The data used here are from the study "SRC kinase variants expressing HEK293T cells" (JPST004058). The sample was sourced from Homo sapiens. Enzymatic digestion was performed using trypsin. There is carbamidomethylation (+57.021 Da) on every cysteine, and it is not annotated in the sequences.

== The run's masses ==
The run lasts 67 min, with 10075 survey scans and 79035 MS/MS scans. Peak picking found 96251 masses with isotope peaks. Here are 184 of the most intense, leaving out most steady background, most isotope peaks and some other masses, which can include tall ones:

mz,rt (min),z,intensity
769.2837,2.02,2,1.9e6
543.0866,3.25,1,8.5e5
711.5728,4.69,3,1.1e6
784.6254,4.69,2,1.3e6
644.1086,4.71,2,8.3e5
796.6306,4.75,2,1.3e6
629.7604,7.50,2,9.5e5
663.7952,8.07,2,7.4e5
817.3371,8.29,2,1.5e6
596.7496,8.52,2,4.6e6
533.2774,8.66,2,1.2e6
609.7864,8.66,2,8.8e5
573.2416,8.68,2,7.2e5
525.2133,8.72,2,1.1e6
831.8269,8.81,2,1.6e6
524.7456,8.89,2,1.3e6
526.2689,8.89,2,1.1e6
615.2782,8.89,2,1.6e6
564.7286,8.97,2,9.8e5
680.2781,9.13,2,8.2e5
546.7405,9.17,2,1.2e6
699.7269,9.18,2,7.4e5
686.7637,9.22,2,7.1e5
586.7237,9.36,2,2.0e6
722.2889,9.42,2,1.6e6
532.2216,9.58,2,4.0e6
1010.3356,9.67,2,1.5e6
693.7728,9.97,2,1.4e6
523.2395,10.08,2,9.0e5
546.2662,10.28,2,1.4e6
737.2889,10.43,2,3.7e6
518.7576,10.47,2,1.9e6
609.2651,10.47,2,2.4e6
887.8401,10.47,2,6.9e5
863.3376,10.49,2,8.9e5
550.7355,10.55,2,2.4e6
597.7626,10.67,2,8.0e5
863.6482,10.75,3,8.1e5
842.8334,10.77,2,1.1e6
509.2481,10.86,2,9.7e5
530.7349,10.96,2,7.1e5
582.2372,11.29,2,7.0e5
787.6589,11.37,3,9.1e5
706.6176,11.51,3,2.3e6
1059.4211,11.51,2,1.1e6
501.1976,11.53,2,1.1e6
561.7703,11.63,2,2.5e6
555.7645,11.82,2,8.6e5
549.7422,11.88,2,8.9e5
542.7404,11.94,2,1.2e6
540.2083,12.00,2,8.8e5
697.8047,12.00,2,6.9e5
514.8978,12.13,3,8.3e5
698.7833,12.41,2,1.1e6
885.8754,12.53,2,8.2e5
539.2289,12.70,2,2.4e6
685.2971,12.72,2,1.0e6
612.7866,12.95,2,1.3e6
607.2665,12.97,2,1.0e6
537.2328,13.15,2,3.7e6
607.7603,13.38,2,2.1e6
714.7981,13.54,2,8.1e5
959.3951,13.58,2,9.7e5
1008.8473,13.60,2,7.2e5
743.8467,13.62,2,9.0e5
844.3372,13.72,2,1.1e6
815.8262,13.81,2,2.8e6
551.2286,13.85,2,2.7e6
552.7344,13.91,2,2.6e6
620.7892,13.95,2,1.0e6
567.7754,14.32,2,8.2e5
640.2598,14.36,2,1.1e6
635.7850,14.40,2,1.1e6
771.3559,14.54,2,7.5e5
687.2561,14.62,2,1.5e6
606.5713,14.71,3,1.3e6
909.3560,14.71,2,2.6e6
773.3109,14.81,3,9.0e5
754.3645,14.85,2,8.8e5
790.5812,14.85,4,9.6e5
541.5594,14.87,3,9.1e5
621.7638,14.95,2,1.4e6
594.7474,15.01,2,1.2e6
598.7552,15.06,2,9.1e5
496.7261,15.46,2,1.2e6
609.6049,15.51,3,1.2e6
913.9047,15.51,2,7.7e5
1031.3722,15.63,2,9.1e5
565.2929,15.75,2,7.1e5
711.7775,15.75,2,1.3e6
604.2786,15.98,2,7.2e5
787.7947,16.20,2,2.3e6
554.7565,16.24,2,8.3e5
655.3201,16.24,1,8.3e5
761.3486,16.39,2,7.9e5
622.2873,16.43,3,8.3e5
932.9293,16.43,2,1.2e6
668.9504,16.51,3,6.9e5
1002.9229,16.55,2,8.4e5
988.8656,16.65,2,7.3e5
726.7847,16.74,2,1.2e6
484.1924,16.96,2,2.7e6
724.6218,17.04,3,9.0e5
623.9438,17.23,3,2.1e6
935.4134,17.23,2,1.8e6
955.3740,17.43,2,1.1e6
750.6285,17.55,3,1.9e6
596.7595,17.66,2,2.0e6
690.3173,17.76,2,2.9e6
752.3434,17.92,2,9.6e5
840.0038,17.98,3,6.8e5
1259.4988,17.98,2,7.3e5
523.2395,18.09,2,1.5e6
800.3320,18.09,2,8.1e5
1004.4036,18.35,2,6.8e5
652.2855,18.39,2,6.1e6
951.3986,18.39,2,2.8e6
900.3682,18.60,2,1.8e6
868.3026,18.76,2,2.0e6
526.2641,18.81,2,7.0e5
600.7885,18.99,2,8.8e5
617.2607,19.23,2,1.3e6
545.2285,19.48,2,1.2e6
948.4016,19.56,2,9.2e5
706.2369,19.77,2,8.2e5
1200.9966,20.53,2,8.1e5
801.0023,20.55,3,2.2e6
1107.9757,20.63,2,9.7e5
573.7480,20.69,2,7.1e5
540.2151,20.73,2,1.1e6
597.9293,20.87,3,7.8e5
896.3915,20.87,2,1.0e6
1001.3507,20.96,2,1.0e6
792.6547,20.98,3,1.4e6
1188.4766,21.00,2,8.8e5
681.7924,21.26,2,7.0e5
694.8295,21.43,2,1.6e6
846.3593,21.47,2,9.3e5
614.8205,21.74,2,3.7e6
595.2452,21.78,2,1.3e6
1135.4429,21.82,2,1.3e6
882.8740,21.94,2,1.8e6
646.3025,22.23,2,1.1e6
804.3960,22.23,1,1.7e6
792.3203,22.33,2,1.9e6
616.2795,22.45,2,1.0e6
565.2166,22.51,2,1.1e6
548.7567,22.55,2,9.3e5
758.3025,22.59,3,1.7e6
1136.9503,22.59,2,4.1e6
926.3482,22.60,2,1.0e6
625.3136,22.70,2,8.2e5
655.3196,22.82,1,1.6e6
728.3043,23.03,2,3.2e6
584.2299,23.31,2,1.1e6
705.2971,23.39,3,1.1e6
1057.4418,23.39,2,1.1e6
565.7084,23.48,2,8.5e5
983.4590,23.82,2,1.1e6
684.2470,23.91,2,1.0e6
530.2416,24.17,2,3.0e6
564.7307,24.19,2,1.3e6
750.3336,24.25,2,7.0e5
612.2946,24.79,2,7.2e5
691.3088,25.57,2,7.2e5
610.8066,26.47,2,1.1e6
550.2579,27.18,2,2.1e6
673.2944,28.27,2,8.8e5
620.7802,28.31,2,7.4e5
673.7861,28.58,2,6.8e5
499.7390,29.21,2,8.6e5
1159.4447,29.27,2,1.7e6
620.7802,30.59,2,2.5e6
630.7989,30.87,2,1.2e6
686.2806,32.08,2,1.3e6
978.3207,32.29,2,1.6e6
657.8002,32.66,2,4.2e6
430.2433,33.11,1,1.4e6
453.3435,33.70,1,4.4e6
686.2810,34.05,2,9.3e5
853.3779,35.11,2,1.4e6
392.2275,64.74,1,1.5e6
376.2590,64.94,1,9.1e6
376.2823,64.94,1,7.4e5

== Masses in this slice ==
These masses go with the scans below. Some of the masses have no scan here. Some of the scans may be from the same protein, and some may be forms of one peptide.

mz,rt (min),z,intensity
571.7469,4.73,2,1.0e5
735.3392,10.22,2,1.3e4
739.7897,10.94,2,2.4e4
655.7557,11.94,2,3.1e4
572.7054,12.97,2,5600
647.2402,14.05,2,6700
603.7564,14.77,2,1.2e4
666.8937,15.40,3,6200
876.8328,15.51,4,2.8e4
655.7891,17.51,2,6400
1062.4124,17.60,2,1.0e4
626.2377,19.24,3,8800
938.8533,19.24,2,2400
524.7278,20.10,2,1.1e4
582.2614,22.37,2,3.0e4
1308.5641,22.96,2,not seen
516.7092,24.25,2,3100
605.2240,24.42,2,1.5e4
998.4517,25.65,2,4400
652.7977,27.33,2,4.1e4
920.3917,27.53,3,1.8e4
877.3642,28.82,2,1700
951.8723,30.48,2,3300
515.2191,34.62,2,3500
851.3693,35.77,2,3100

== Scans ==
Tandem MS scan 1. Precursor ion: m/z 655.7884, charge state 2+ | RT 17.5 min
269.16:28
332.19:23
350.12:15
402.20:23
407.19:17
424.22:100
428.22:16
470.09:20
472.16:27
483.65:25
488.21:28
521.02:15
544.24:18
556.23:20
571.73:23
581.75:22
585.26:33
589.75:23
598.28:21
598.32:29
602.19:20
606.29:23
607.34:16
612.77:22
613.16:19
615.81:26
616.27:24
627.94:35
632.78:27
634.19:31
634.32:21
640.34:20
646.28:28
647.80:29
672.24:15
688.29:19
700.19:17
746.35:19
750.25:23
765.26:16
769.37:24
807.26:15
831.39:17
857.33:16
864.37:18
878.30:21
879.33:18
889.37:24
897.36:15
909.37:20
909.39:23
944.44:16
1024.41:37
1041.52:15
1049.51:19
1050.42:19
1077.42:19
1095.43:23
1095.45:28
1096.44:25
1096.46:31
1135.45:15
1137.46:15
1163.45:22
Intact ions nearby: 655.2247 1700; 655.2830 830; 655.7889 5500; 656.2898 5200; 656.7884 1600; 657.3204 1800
Explained peaks:
m/z 424.22: y3
m/z 1024.41: y7
m/z 269.16: b3-H2O
m/z 1096.44: y8+i
m/z 402.20: b4
m/z 1095.43: y8
m/z 909.37: y6
m/z 1077.42: y8-H2O
m/z 1050.42: b8
m/z 407.19: y3-NH3
Possible peptides: {"SKADY[Phospho]ELYNK": 0.60, "SKADYELY[Phospho]NK": 0.35}
The doubt is over which residue is modified.

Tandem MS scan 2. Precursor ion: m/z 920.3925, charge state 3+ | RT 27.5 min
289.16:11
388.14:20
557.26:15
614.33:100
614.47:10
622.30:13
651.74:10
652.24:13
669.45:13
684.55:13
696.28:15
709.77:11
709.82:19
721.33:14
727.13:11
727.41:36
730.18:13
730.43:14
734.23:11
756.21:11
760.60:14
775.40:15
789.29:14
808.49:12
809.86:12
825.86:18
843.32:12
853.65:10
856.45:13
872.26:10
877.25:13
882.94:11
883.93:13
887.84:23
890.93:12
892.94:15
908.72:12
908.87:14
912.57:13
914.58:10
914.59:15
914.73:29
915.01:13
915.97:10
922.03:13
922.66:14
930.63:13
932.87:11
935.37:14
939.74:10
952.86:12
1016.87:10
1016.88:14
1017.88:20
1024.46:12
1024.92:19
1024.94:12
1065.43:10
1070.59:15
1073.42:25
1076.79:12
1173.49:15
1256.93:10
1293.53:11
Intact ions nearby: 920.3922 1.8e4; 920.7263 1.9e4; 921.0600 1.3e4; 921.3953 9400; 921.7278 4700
Explained peaks:
m/z 614.33: y5
m/z 727.41: y6
m/z 914.73: parent-NH3(3+)
m/z 1073.42: b18(2+)
m/z 887.84: b15(2+)
m/z 388.14: int EEE
m/z 709.82: b13-H3PO4(2+)
m/z 1016.88: b17(2+)
m/z 652.24: b11(2+)+i
m/z 622.30: y10(2+)
m/z 856.45: y7
m/z 289.16: y2
m/z 651.74: b11(2+)
Possible peptides: {"S[Phospho]QTTTERDSDTDVEEEELPVENR": 0.60, "SQTTTERDS[Phospho]DTDVEEEELPVENR": 0.10, "SQTT[Phospho]TERDSDTDVEEEELPVENR": 0.05, "SQT[Phospho]TTERDSDTDVEEEELPVENR": 0.05, "something unlisted": 0.20}
The doubt is over which residue is modified.

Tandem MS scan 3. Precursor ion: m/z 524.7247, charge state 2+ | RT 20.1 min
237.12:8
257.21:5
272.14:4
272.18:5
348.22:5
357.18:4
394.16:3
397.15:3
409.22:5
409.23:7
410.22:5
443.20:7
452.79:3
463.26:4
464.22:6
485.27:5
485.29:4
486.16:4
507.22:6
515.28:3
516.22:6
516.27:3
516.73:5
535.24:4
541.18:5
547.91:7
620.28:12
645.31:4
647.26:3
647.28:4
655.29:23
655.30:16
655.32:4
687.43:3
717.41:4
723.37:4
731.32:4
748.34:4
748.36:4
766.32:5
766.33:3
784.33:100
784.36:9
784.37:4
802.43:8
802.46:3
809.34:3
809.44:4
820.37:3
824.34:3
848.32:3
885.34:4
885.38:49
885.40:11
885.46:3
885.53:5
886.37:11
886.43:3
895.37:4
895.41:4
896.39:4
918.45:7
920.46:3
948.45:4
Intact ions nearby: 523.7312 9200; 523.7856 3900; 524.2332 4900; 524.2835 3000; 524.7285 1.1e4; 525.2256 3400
Explained peaks:
m/z 784.33: y6
m/z 885.38: y7
m/z 655.29: y5
m/z 237.12: a2
m/z 443.20: y7(2+)
m/z 507.22: y4-NH3
m/z 516.22: parent-NH3(2+)
m/z 409.22: y3
m/z 766.32: y6-H2O
m/z 394.16: b3
Possible peptides: {"YTEMDYAR": 0.98}

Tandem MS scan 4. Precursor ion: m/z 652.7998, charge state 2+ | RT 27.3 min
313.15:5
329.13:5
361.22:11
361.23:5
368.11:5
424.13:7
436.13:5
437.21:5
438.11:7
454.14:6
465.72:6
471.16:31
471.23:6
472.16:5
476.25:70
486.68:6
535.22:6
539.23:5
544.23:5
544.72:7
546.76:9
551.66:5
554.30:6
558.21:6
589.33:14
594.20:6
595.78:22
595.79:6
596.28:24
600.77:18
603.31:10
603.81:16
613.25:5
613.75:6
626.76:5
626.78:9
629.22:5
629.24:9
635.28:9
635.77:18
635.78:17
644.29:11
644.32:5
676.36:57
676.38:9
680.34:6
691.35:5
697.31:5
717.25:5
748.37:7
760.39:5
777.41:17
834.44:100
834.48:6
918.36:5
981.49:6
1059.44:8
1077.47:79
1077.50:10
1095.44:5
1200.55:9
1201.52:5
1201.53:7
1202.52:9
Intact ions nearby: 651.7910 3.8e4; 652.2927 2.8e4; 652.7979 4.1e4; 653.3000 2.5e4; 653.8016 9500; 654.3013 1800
Explained peaks:
m/z 834.44: y8
m/z 1077.47: y9
m/z 476.25: y4
m/z 676.36: y6
m/z 471.16: b3
m/z 596.28: y10(2+)+i
m/z 595.78: y10(2+)
m/z 777.41: y7
m/z 603.81: parent-H3PO4(2+)
m/z 589.33: y5
m/z 361.22: y3
m/z 644.29: parent-NH3(2+)
m/z 1059.44: y9-H2O
m/z 454.14: b3-NH3
m/z 760.39: y7-NH3
m/z 539.23: y9(2+)
Possible peptides: {"NLY[Phospho]GTSIDSVR": 0.99}

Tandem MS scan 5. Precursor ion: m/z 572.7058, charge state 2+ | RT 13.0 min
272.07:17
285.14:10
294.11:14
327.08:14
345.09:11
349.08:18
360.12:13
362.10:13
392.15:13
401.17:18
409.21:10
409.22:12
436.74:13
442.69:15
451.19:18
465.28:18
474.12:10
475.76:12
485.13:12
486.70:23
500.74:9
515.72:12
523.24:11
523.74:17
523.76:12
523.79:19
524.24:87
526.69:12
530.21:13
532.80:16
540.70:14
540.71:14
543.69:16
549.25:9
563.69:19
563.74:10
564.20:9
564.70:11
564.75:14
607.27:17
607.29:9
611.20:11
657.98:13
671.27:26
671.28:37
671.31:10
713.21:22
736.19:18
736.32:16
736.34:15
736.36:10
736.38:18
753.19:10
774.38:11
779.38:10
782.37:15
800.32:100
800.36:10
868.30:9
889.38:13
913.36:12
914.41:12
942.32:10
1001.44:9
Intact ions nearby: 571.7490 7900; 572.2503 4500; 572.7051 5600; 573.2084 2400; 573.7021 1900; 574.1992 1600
Explained peaks:
m/z 800.32: y6
m/z 524.24: y4
m/z 671.28: y5
m/z 451.19: y7(2+)
m/z 736.19: b5
m/z 736.32: y6-CH4SO
m/z 442.69: y7-NH3(2+)
m/z 540.70: parent-CH4SO(2+)
m/z 327.08: b2-H2O
m/z 392.15: y6-NH3(2+)
m/z 409.22: y3
m/z 564.70: parent-NH3(2+)+i
m/z 474.12: b3
m/z 564.20: parent-NH3(2+)
Possible peptides: {"Y[Phospho]TEM[Oxidation]DYAR": 0.99}

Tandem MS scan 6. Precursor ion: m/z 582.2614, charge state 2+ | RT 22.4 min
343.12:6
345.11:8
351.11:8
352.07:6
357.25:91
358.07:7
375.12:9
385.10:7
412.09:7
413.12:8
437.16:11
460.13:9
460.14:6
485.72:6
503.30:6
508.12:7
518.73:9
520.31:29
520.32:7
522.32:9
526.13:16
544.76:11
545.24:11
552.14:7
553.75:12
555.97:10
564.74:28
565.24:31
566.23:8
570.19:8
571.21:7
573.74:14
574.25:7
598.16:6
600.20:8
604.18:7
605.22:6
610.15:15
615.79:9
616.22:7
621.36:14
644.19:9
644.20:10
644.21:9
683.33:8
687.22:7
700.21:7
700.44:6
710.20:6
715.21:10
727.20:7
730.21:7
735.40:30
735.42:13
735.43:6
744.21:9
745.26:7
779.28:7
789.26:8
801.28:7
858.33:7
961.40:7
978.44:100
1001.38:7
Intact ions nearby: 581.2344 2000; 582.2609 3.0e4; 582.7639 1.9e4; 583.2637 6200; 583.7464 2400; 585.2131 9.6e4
Explained peaks:
m/z 978.44: y7
m/z 357.25: y3
m/z 735.40: y6
m/z 520.31: y4
m/z 526.13: b4-NH3
m/z 621.36: y5
m/z 573.74: parent-NH3(2+)
m/z 553.75: y8(2+)
m/z 545.24: y8-NH3(2+)
m/z 644.20: b5
m/z 789.26: b6-H2O
m/z 412.09: b3-NH3
m/z 961.40: y7-NH3
Possible peptides: {"GQY[Phospho]NTYPIK": 0.99}

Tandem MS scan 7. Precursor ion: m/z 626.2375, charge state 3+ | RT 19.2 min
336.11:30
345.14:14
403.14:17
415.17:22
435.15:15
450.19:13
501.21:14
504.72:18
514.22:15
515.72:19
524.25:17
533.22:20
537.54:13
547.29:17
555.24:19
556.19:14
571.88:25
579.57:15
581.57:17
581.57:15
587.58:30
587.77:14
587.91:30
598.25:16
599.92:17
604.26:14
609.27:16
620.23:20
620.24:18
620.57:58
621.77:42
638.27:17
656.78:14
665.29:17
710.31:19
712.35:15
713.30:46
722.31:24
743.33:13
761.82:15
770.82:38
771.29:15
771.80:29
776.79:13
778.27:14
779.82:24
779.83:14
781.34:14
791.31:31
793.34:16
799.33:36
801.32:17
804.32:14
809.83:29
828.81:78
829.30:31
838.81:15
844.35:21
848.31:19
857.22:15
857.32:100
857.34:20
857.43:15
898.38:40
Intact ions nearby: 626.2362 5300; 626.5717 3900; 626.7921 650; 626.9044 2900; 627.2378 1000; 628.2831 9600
Explained peaks:
m/z 857.32: y16(2+)
m/z 828.81: y15(2+)
m/z 620.57: parent-NH3(3+)
m/z 621.77: y11-H3PO4(2+)
m/z 898.38: y8
m/z 336.11: b3
m/z 571.88: y16(3+)
m/z 779.82: y15-H3PO4(2+)
m/z 722.31: y14-H3PO4(2+)
m/z 415.17: y3
m/z 710.31: y6
m/z 848.31: y16-H2O(2+)
m/z 620.24: parent-H2O(3+)
m/z 504.72: y9-H2O(2+)
m/z 665.29: y12-H3PO4(2+)
m/z 609.27: y5
m/z 793.34: y7-H2O
m/z 771.29: y14(2+)
Possible peptides: {"YGDGGSS[Phospho]FQSTTGHCVH": 0.85, "YGDGGS[Phospho]SFQSTTGHCVH": 0.05}
The doubt is over which residue is modified.

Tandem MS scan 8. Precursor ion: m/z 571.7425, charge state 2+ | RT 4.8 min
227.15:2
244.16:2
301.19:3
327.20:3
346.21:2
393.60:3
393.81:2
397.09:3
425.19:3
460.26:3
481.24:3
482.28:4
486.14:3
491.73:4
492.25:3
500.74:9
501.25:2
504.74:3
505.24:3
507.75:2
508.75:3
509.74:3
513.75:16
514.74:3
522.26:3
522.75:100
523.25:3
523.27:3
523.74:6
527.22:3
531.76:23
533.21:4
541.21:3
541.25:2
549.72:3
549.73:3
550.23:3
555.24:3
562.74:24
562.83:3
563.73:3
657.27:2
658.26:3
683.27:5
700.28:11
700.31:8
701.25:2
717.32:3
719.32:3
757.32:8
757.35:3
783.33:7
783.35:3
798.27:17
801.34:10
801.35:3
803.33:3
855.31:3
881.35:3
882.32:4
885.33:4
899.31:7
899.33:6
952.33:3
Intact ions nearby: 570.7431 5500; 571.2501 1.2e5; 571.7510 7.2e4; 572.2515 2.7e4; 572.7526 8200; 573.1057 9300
Explained peaks:
m/z 522.75: parent-H3PO4(2+)
m/z 562.74: parent-H2O(2+)
m/z 798.27: b6
m/z 700.28: b6-H3PO4
m/z 801.34: b7-H3PO4
m/z 700.31: y6-H2O
m/z 899.31: b7
m/z 885.33: y7
m/z 327.20: y3-H2O
m/z 244.16: y2
Possible peptides: {"RTS[Phospho]EEDTPK": 0.75, "RT[Phospho]SEEDTPK": 0.10, "something unlisted": 0.15}
The doubt is over which residue is modified.

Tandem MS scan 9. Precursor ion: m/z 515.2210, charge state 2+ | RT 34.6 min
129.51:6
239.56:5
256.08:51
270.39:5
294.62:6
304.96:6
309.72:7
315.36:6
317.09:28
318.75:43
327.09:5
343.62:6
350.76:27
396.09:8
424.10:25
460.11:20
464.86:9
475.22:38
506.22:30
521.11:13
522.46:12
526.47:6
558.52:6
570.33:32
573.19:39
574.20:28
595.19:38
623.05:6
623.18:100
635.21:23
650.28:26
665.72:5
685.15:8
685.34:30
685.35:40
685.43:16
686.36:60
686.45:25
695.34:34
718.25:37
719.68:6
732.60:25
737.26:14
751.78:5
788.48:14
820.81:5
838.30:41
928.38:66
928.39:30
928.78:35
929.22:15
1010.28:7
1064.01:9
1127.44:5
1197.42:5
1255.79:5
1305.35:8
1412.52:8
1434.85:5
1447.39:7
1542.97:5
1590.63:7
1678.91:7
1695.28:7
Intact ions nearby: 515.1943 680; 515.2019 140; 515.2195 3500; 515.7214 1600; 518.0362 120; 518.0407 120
Explained peaks:
m/z 623.18: b4
m/z 685.35: y5
m/z 718.25: b5-H2O
m/z 570.33: y4
m/z 928.39: y6
m/z 506.22: parent-H2O(2+)
m/z 317.09: a2
m/z 635.21: int Y[Phospho]DYL
m/z 460.11: b3
Possible peptides: {"TY[Phospho]DYLFK": 0.98}

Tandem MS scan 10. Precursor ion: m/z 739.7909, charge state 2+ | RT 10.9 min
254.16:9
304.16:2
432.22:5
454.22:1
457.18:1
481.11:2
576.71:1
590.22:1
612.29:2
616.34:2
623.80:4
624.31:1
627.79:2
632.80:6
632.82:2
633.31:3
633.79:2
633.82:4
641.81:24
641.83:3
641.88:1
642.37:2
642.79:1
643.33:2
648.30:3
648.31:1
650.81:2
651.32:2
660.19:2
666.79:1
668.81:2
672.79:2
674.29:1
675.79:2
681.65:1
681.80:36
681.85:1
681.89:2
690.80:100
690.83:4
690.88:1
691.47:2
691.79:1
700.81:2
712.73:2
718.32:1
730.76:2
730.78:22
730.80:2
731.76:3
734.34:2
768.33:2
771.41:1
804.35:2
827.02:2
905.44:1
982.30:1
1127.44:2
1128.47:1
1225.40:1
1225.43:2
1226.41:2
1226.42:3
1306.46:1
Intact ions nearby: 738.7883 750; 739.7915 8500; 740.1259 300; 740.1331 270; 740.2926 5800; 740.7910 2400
Explained peaks:
m/z 690.80: parent-H3PO4(2+)
m/z 730.78: parent-H2O(2+)
m/z 254.16: b2
m/z 432.22: y3
m/z 648.30: y5
m/z 1127.44: y10-H3PO4
m/z 804.35: y7-H3PO4
m/z 304.16: y2
m/z 1225.40: y10
Possible peptides: {"RPGS[Phospho]VSS[Phospho]TDQER": 0.45, "RPGS[Phospho]VS[Phospho]STDQER": 0.25, "RPGS[Phospho]VSST[Phospho]DQER": 0.10, "RPGSVS[Phospho]S[Phospho]TDQER": 0.05, "something unlisted": 0.15}
The doubt is over which residue is modified.

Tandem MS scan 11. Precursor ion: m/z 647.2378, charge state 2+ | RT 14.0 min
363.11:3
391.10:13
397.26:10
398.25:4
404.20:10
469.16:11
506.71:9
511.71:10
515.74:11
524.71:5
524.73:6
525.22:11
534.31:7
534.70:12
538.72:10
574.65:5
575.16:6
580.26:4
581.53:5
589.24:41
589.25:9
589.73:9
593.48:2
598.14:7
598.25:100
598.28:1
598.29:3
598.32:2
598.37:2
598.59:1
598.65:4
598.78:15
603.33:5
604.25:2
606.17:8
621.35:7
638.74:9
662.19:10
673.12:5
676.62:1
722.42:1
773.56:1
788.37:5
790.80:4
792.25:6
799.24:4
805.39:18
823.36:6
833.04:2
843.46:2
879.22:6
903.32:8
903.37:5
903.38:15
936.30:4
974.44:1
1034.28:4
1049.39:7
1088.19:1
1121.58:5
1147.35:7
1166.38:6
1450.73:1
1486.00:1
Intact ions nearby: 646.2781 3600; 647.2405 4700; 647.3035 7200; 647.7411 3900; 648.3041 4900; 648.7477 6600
Explained peaks:
m/z 598.25: parent-H3PO4(2+)
m/z 805.39: y7-H3PO4
m/z 391.10: b2
m/z 397.26: y3
m/z 662.19: b5-H3PO4
m/z 534.31: y4
m/z 1147.35: b8
m/z 1049.39: b8-H3PO4
m/z 621.35: y5
m/z 575.16: b4-H3PO4
m/z 879.22: b6-H2O
m/z 603.33: y5-H2O
m/z 524.71: y8-H3PO4(2+)
m/z 903.37: y7
m/z 673.12: b4
m/z 799.24: b6-H3PO4
m/z 1034.28: b7
m/z 936.30: b7-H3PO4
m/z 363.11: a2
Possible peptides: {"FY[Phospho]S[Phospho]DSHHLK": 0.95}

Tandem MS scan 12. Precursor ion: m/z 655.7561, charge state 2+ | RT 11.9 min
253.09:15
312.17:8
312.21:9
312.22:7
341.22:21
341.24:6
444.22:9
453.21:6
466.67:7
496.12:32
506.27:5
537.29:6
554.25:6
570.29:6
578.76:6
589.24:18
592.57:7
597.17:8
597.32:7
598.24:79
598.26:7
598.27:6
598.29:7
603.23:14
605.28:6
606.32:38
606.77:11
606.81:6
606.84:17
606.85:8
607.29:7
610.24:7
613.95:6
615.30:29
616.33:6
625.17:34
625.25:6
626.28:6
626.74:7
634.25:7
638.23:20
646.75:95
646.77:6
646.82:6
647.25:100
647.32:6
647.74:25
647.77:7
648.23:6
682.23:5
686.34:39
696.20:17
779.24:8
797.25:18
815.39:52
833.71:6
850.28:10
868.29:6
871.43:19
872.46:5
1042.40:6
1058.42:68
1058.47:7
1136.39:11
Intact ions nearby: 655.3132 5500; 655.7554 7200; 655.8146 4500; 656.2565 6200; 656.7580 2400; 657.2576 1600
Explained peaks:
m/z 647.25: parent-NH3(2+)
m/z 646.75: parent-H2O(2+)
m/z 598.24: y9(2+)
m/z 1058.42: y8
m/z 815.39: y7
m/z 686.34: y6
m/z 625.17: b4
m/z 496.12: b3
m/z 615.30: y5
m/z 589.24: y9-H2O(2+)
m/z 797.25: b6
m/z 696.20: b5
m/z 253.09: b2
m/z 1136.39: b9
m/z 606.77: parent-H3PO4(2+)
m/z 850.28: b7-H2O
m/z 312.17: y2
m/z 779.24: b6-H2O
m/z 597.17: a4
m/z 868.29: b7
m/z 598.27: y5-NH3
Possible peptides: {"DHY[Phospho]EATAMHR": 0.99}

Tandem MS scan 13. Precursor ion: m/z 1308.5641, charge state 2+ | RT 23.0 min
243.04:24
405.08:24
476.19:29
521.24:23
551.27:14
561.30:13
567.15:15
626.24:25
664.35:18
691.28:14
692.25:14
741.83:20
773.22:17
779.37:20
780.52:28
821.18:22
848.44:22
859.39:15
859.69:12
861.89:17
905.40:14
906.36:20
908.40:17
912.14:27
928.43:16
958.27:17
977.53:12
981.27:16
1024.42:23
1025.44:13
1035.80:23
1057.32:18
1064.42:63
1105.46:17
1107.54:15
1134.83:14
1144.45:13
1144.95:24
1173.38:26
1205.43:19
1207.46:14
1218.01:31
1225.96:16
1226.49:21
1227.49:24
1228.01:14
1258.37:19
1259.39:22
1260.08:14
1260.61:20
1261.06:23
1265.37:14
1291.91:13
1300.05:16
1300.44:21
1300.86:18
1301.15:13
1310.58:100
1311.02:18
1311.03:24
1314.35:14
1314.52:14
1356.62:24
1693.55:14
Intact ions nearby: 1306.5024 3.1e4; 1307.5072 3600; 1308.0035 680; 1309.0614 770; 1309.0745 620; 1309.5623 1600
Explained peaks:
m/z 476.19: b5
m/z 848.44: y8
m/z 664.35: y6
m/z 1300.05: parent-NH3(2+)
m/z 859.39: b9-H2O
m/z 551.27: y5
m/z 691.28: b7
Possible peptides: {"DTSATSQSVNGS[Phospho]PQAEQPSLESTSK": 0.45, "DTSATSQS[Phospho]VNGSPQAEQPSLESTSK": 0.05, "DTSATSQSVNGSPQAEQPS[Phospho]LESTSK": 0.05, "something unlisted": 0.45}
The doubt is over which residue is modified.

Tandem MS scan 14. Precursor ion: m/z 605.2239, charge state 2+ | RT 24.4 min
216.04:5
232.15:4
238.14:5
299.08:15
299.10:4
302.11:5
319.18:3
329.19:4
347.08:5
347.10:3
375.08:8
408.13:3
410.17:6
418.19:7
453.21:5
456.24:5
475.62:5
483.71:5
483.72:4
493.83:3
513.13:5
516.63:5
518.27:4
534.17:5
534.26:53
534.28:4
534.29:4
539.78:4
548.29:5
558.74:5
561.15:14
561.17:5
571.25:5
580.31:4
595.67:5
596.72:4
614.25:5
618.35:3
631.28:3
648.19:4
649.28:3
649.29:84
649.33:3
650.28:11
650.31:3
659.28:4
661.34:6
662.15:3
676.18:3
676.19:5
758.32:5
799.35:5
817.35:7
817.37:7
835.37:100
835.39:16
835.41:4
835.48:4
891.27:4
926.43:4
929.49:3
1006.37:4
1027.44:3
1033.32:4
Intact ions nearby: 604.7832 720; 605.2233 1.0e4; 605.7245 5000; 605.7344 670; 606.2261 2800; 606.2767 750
Explained peaks:
m/z 835.37: y7
m/z 649.29: y6
m/z 534.26: y5
m/z 561.15: b3
m/z 375.08: b2
m/z 817.37: y7-H2O
m/z 418.19: y7(2+)
m/z 483.71: y8(2+)
m/z 216.04: a1
m/z 347.08: a2
m/z 302.11: int WD
m/z 648.19: a4
m/z 891.27: b6
m/z 631.28: y6-H2O
m/z 676.18: b4
Possible peptides: {"Y[Phospho]MWDSQSGR": 0.99}

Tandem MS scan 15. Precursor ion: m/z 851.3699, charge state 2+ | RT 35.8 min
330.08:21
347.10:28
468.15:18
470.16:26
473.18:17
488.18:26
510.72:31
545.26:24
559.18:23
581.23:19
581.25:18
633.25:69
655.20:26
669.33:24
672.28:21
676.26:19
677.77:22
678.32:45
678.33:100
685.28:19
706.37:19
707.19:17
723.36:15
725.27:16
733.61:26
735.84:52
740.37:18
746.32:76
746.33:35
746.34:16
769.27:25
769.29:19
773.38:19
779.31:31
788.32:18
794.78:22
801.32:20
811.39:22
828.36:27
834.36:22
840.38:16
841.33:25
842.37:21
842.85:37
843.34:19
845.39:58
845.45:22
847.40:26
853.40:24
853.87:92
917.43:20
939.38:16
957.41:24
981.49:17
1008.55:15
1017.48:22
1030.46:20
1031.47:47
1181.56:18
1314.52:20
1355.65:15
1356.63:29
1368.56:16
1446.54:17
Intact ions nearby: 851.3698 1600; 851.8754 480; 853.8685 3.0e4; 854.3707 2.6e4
Explained peaks:
m/z 746.32: y5
m/z 633.25: y4
m/z 845.39: y6
m/z 735.84: y12(2+)
m/z 678.32: y11(2+)
m/z 842.85: parent-NH3(2+)
m/z 347.10: b3
m/z 828.36: y6-NH3
m/z 769.27: b7-NH3
m/z 559.18: b5
m/z 672.28: b6
m/z 842.37: parent-H2O(2+)
m/z 1030.46: y8
m/z 939.38: b9-NH3
m/z 1355.65: y11
Possible peptides: {"CADPDLNAVLY[Phospho]TNR": 0.98}

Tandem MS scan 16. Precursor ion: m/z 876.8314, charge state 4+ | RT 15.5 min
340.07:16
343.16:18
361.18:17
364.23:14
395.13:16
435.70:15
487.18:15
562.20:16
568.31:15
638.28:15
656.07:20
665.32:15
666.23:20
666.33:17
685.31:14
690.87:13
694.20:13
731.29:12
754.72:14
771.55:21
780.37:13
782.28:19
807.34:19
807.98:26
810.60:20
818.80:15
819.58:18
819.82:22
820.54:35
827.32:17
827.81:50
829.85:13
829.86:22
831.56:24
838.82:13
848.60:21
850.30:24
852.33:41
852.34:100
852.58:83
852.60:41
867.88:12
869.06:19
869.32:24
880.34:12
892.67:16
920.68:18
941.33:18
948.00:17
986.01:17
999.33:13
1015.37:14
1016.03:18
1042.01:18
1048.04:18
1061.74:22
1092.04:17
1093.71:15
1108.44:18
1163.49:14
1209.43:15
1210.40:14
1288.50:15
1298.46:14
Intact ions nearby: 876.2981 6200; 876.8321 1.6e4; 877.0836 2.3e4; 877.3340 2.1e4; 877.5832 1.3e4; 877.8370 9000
Explained peaks:
m/z 852.34: parent-H3PO4(4+)
m/z 852.58: parent-H3PO4(4+)+i
m/z 852.60: parent-H3PO4(4+)+i
m/z 666.23: b12-H2O(2+)
m/z 361.18: y3
m/z 562.20: y17(3+)
m/z 665.32: b6
m/z 1209.43: b22-H2O(2+)
m/z 364.23: b3
Possible peptides: {"LIHGEDS[Phospho]DSEGEEEGRGSSGCS[Phospho]EAGGAGHEEGR": 0.10, "LIHGEDS[Phospho]DS[Phospho]EGEEEGRGSSGCSEAGGAGHEEGR": 0.10, "LIHGEDS[Phospho]DSEGEEEGRGSS[Phospho]GCSEAGGAGHEEGR": 0.10, "LIHGEDS[Phospho]DSEGEEEGRGS[Phospho]SGCSEAGGAGHEEGR": 0.10, "something unlisted": 0.60}
The doubt is over which residue is modified.

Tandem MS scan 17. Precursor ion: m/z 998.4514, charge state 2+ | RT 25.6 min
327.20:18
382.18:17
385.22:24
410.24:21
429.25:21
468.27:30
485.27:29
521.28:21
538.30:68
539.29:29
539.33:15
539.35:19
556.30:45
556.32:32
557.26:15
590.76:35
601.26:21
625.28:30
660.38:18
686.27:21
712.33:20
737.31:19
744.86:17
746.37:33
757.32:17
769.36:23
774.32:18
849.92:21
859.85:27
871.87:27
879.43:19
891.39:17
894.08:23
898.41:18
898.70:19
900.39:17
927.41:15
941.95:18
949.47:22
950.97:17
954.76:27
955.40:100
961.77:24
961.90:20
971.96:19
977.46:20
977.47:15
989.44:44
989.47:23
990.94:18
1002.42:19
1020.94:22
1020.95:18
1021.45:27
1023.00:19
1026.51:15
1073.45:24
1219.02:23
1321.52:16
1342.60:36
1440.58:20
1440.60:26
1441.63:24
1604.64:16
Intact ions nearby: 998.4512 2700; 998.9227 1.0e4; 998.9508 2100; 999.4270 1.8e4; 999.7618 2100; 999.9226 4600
Explained peaks:
m/z 538.30: b6-H2O
m/z 556.30: b6
m/z 989.44: parent-H2O(2+)
m/z 1342.60: y13-H3PO4
m/z 485.27: b5
m/z 539.29: b6-NH3
m/z 949.47: parent-H3PO4(2+)
m/z 1440.58: y13
m/z 927.41: y17(2+)
Possible peptides: {"AALQTAPESADDS[Phospho]PSQLSK": 0.35, "AALQTAPESADDSPS[Phospho]QLSK": 0.10, "AALQTAPESADDSPSQLS[Phospho]K": 0.10, "something unlisted": 0.45}
The doubt is over which residue is modified.

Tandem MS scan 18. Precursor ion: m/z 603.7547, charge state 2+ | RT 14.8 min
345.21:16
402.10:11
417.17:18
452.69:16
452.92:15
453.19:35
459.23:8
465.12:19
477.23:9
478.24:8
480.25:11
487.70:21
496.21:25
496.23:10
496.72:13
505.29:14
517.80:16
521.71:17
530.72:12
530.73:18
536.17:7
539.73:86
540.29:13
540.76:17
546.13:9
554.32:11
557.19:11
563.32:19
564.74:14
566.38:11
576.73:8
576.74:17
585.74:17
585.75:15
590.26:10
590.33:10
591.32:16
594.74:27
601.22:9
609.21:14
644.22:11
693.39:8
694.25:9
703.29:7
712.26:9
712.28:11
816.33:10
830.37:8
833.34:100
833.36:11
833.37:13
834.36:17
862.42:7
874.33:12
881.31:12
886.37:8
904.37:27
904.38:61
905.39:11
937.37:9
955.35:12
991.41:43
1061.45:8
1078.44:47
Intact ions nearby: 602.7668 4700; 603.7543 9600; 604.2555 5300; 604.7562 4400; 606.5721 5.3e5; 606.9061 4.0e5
Explained peaks:
m/z 833.34: y6
m/z 539.73: y9(2+)
m/z 904.38: y7
m/z 1078.44: y9
m/z 991.41: y8
m/z 594.74: parent-H2O(2+)
m/z 496.21: y8(2+)
m/z 487.70: y8-NH3(2+)
m/z 417.17: y6(2+)
m/z 452.69: y7(2+)
m/z 530.72: y9-H2O(2+)
m/z 955.35: b9-H2O
m/z 712.26: b7-H2O
m/z 477.23: y4
m/z 886.37: y7-H2O
Possible peptides: {"GASSAY[Phospho]LENSK": 0.90}

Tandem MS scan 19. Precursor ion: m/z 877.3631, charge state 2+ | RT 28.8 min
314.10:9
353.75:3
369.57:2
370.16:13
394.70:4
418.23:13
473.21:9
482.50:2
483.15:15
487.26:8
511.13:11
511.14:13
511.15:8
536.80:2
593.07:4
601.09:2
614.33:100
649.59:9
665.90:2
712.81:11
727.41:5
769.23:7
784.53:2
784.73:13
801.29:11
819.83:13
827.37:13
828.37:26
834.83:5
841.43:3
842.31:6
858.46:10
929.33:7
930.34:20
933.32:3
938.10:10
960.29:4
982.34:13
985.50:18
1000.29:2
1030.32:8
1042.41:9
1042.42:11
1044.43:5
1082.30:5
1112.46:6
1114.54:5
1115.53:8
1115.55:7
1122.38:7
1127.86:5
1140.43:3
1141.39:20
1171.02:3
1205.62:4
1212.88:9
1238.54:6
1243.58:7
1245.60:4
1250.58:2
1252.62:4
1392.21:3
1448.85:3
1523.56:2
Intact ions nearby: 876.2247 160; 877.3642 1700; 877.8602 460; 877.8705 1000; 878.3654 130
Explained peaks:
m/z 614.33: y5
m/z 828.37: parent-H3PO4(2+)
m/z 985.50: y8
m/z 483.15: a4
m/z 819.83: y13(2+)
m/z 511.14: b4
m/z 1042.42: b9-H3PO4
m/z 314.10: b3-H3PO4
m/z 1243.58: y10
m/z 769.23: b6
m/z 929.33: b8-H3PO4
m/z 1122.38: b9-H2O
m/z 1115.55: y9+i
m/z 1238.54: b11-H3PO4
m/z 1114.54: y9
m/z 727.41: y6
Possible peptides: {"DT[Phospho]DVEEEELPVENR": 0.99}

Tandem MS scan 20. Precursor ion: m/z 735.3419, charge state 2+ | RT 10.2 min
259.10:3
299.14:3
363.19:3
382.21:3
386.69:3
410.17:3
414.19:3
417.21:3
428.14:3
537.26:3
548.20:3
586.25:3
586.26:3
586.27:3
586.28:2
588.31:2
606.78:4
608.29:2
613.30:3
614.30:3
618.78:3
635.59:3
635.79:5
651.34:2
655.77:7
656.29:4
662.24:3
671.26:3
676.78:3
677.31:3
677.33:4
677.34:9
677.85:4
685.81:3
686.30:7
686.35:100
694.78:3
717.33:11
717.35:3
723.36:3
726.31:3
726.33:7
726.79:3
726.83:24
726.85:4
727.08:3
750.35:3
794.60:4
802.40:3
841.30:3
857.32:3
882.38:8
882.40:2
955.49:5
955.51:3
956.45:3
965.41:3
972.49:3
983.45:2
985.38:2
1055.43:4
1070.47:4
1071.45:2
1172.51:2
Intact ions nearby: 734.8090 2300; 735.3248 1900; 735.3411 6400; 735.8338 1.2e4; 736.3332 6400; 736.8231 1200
Explained peaks:
m/z 686.35: parent-H3PO4(2+)
m/z 726.83: parent-NH3(2+)
m/z 882.38: y7
m/z 726.33: parent-H2O(2+)
m/z 635.79: y11(2+)
m/z 955.49: b10
m/z 1070.47: y9
m/z 586.26: y10(2+)
m/z 382.21: b5-H2O
m/z 417.21: y4-H3PO4
m/z 613.30: b13-H3PO4(2+)
m/z 965.41: y8-H2O
m/z 972.49: y9-H3PO4
m/z 618.78: b12(2+)
m/z 983.45: y8
m/z 588.31: b7
Possible peptides: {"AGAVTSTPNRNS[Phospho]SK": 0.70, "AGAVTSTPNRNSS[Phospho]K": 0.25}
The doubt is over which residue is modified.

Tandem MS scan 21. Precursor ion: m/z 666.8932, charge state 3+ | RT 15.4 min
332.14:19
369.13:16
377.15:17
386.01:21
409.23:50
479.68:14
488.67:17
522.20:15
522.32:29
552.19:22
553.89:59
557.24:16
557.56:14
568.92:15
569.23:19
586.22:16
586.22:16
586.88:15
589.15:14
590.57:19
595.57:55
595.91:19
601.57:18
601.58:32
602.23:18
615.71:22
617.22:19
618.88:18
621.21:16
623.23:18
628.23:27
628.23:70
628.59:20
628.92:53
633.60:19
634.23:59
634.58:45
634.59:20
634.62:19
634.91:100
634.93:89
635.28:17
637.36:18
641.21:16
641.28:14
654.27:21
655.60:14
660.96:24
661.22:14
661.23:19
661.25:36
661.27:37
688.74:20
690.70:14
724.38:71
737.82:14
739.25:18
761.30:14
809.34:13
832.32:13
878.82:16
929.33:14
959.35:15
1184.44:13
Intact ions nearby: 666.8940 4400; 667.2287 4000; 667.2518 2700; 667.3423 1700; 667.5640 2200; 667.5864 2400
Explained peaks:
m/z 724.38: y6
m/z 634.23: parent-H3PO4(3+)
m/z 409.23: y3
m/z 522.32: y4
m/z 878.82: y15-H3PO4(2+)
m/z 661.22: parent-NH3(3+)
m/z 589.15: b11-H3PO4(2+)
m/z 737.82: y13-H3PO4(2+)
Possible peptides: {"GSS[Phospho]DGRGS[Phospho]DS[Phospho]ESDLPHR": 0.55, "GS[Phospho]SDGRGS[Phospho]DS[Phospho]ESDLPHR": 0.05, "something unlisted": 0.40}
The doubt is over which residue is modified.

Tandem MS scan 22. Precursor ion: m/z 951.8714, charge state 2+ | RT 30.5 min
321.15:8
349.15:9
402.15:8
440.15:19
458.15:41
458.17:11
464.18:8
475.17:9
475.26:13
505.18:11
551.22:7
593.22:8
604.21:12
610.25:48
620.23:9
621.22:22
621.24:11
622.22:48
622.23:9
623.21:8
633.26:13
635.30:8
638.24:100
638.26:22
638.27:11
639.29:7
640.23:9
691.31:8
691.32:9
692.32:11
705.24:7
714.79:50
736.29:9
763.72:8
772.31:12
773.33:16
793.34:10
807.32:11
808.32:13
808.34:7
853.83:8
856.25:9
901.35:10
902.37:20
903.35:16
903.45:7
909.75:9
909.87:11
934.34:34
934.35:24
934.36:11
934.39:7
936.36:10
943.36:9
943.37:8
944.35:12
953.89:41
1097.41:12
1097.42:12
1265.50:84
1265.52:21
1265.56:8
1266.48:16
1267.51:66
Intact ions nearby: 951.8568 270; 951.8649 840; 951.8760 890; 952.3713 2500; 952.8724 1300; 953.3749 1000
Explained peaks:
m/z 638.24: b6
m/z 1265.50: y9
m/z 714.79: y10(2+)
m/z 610.25: a6
m/z 458.15: b5-NH3
m/z 934.34: y6
m/z 621.22: b6-NH3
m/z 633.26: y9(2+)
m/z 1097.41: y7
m/z 807.32: y12(2+)
m/z 475.17: b5
m/z 349.15: int ANY
m/z 943.36: parent-NH3(2+)
m/z 620.23: b6-H2O
m/z 464.18: int DANY
m/z 691.31: y5
Possible peptides: {"SSDANYPAYY[Phospho]ESWNR": 0.85, "something unlisted": 0.15}

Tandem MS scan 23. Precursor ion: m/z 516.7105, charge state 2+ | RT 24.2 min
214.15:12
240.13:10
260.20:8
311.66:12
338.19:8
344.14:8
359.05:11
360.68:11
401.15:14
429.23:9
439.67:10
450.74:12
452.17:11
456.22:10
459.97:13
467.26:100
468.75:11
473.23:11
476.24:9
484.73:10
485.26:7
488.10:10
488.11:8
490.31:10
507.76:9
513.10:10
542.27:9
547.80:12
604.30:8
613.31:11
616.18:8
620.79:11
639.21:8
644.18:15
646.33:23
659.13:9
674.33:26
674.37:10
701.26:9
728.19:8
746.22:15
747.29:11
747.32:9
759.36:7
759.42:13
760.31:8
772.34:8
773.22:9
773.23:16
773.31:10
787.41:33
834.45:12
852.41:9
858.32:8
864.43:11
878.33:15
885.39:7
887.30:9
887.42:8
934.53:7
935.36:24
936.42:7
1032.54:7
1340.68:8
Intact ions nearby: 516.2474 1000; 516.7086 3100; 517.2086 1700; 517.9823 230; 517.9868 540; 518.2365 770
Explained peaks:
m/z 935.36: y7
m/z 644.18: b5
m/z 878.33: y6
m/z 401.15: b4
m/z 747.29: y5
m/z 439.67: y6(2+)
m/z 773.22: b6
m/z 260.20: y2
m/z 616.18: a5
Possible peptides: {"PGMDY[Phospho]ELK": 0.90}

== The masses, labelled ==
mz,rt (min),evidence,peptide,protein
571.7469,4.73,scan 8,RTS[Phospho]EEDTPK (site uncertain),ING5
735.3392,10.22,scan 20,AGAVTSTPNRNS[Phospho]SK (site uncertain),PPM1H
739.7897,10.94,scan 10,RPGS[Phospho]VSS[Phospho]TDQER (site uncertain),IRF2BPL
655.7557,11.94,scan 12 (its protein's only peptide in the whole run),DHY[Phospho]EATAMHR,PSMD10 (rests on one peptide)
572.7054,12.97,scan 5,Y[Phospho]TEM[Oxidation]DYAR,MRTO4
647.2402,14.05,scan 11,FY[Phospho]S[Phospho]DSHHLK,PHF3
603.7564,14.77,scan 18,GASSAY[Phospho]LENSK,UBE3A
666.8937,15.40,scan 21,GSS[Phospho]DGRGS[Phospho]DS[Phospho]ESDLPHR (uncertain),"LIMCH1, if the peptide is right"
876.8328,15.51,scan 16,LIHGEDS[Phospho]DSEGEEEGRGSSGCS[Phospho]EAGGAGHEEGR (only a guess),"UBE2O, if the peptide is right"
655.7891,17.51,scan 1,SKADY[Phospho]ELYNK (site uncertain),USP1
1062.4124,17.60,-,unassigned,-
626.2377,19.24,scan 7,YGDGGSS[Phospho]FQSTTGHCVH (site uncertain),HNRNPH2
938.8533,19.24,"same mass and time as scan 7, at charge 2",YGDGGSS[Phospho]FQSTTGHCVH (site uncertain),HNRNPH2
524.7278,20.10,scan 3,YTEMDYAR,MRTO4
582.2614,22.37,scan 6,GQY[Phospho]NTYPIK,SEC61A1
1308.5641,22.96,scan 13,DTSATSQSVNGS[Phospho]PQAEQPSLESTSK (only a guess),"ZC3HC1, if the peptide is right"
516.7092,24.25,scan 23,PGMDY[Phospho]ELK,IRF2BPL
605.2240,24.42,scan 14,Y[Phospho]MWDSQSGR,MRTO4
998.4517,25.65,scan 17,AALQTAPESADDS[Phospho]PSQLSK (only a guess),"FOXO3, if the peptide is right"
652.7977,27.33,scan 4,NLY[Phospho]GTSIDSVR,PALS1
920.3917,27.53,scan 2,S[Phospho]QTTTERDSDTDVEEEELPVENR (uncertain),"MDC1, if the peptide is right"
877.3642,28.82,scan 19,DT[Phospho]DVEEEELPVENR,MDC1
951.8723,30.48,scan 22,SSDANYPAYY[Phospho]ESWNR,SETD1A
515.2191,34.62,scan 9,TY[Phospho]DYLFK,RAB8A (or a close relative)
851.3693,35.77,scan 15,CADPDLNAVLY[Phospho]TNR,TTC4

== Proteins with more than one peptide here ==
- Scans 3, 5 and 14: 2 peptides of mRNA turnover protein 4 homolog (MRTO4, Q9UKD2). These scans cover residues 119-126 and 206-214 of its 239 residues.
- Scans 10 and 23: 2 peptides of Probable E3 ubiquitin-protein ligase IRF2BPL (IRF2BPL, Q9H1B7). These scans cover residues 331-342 and 411-418 of its 796 residues.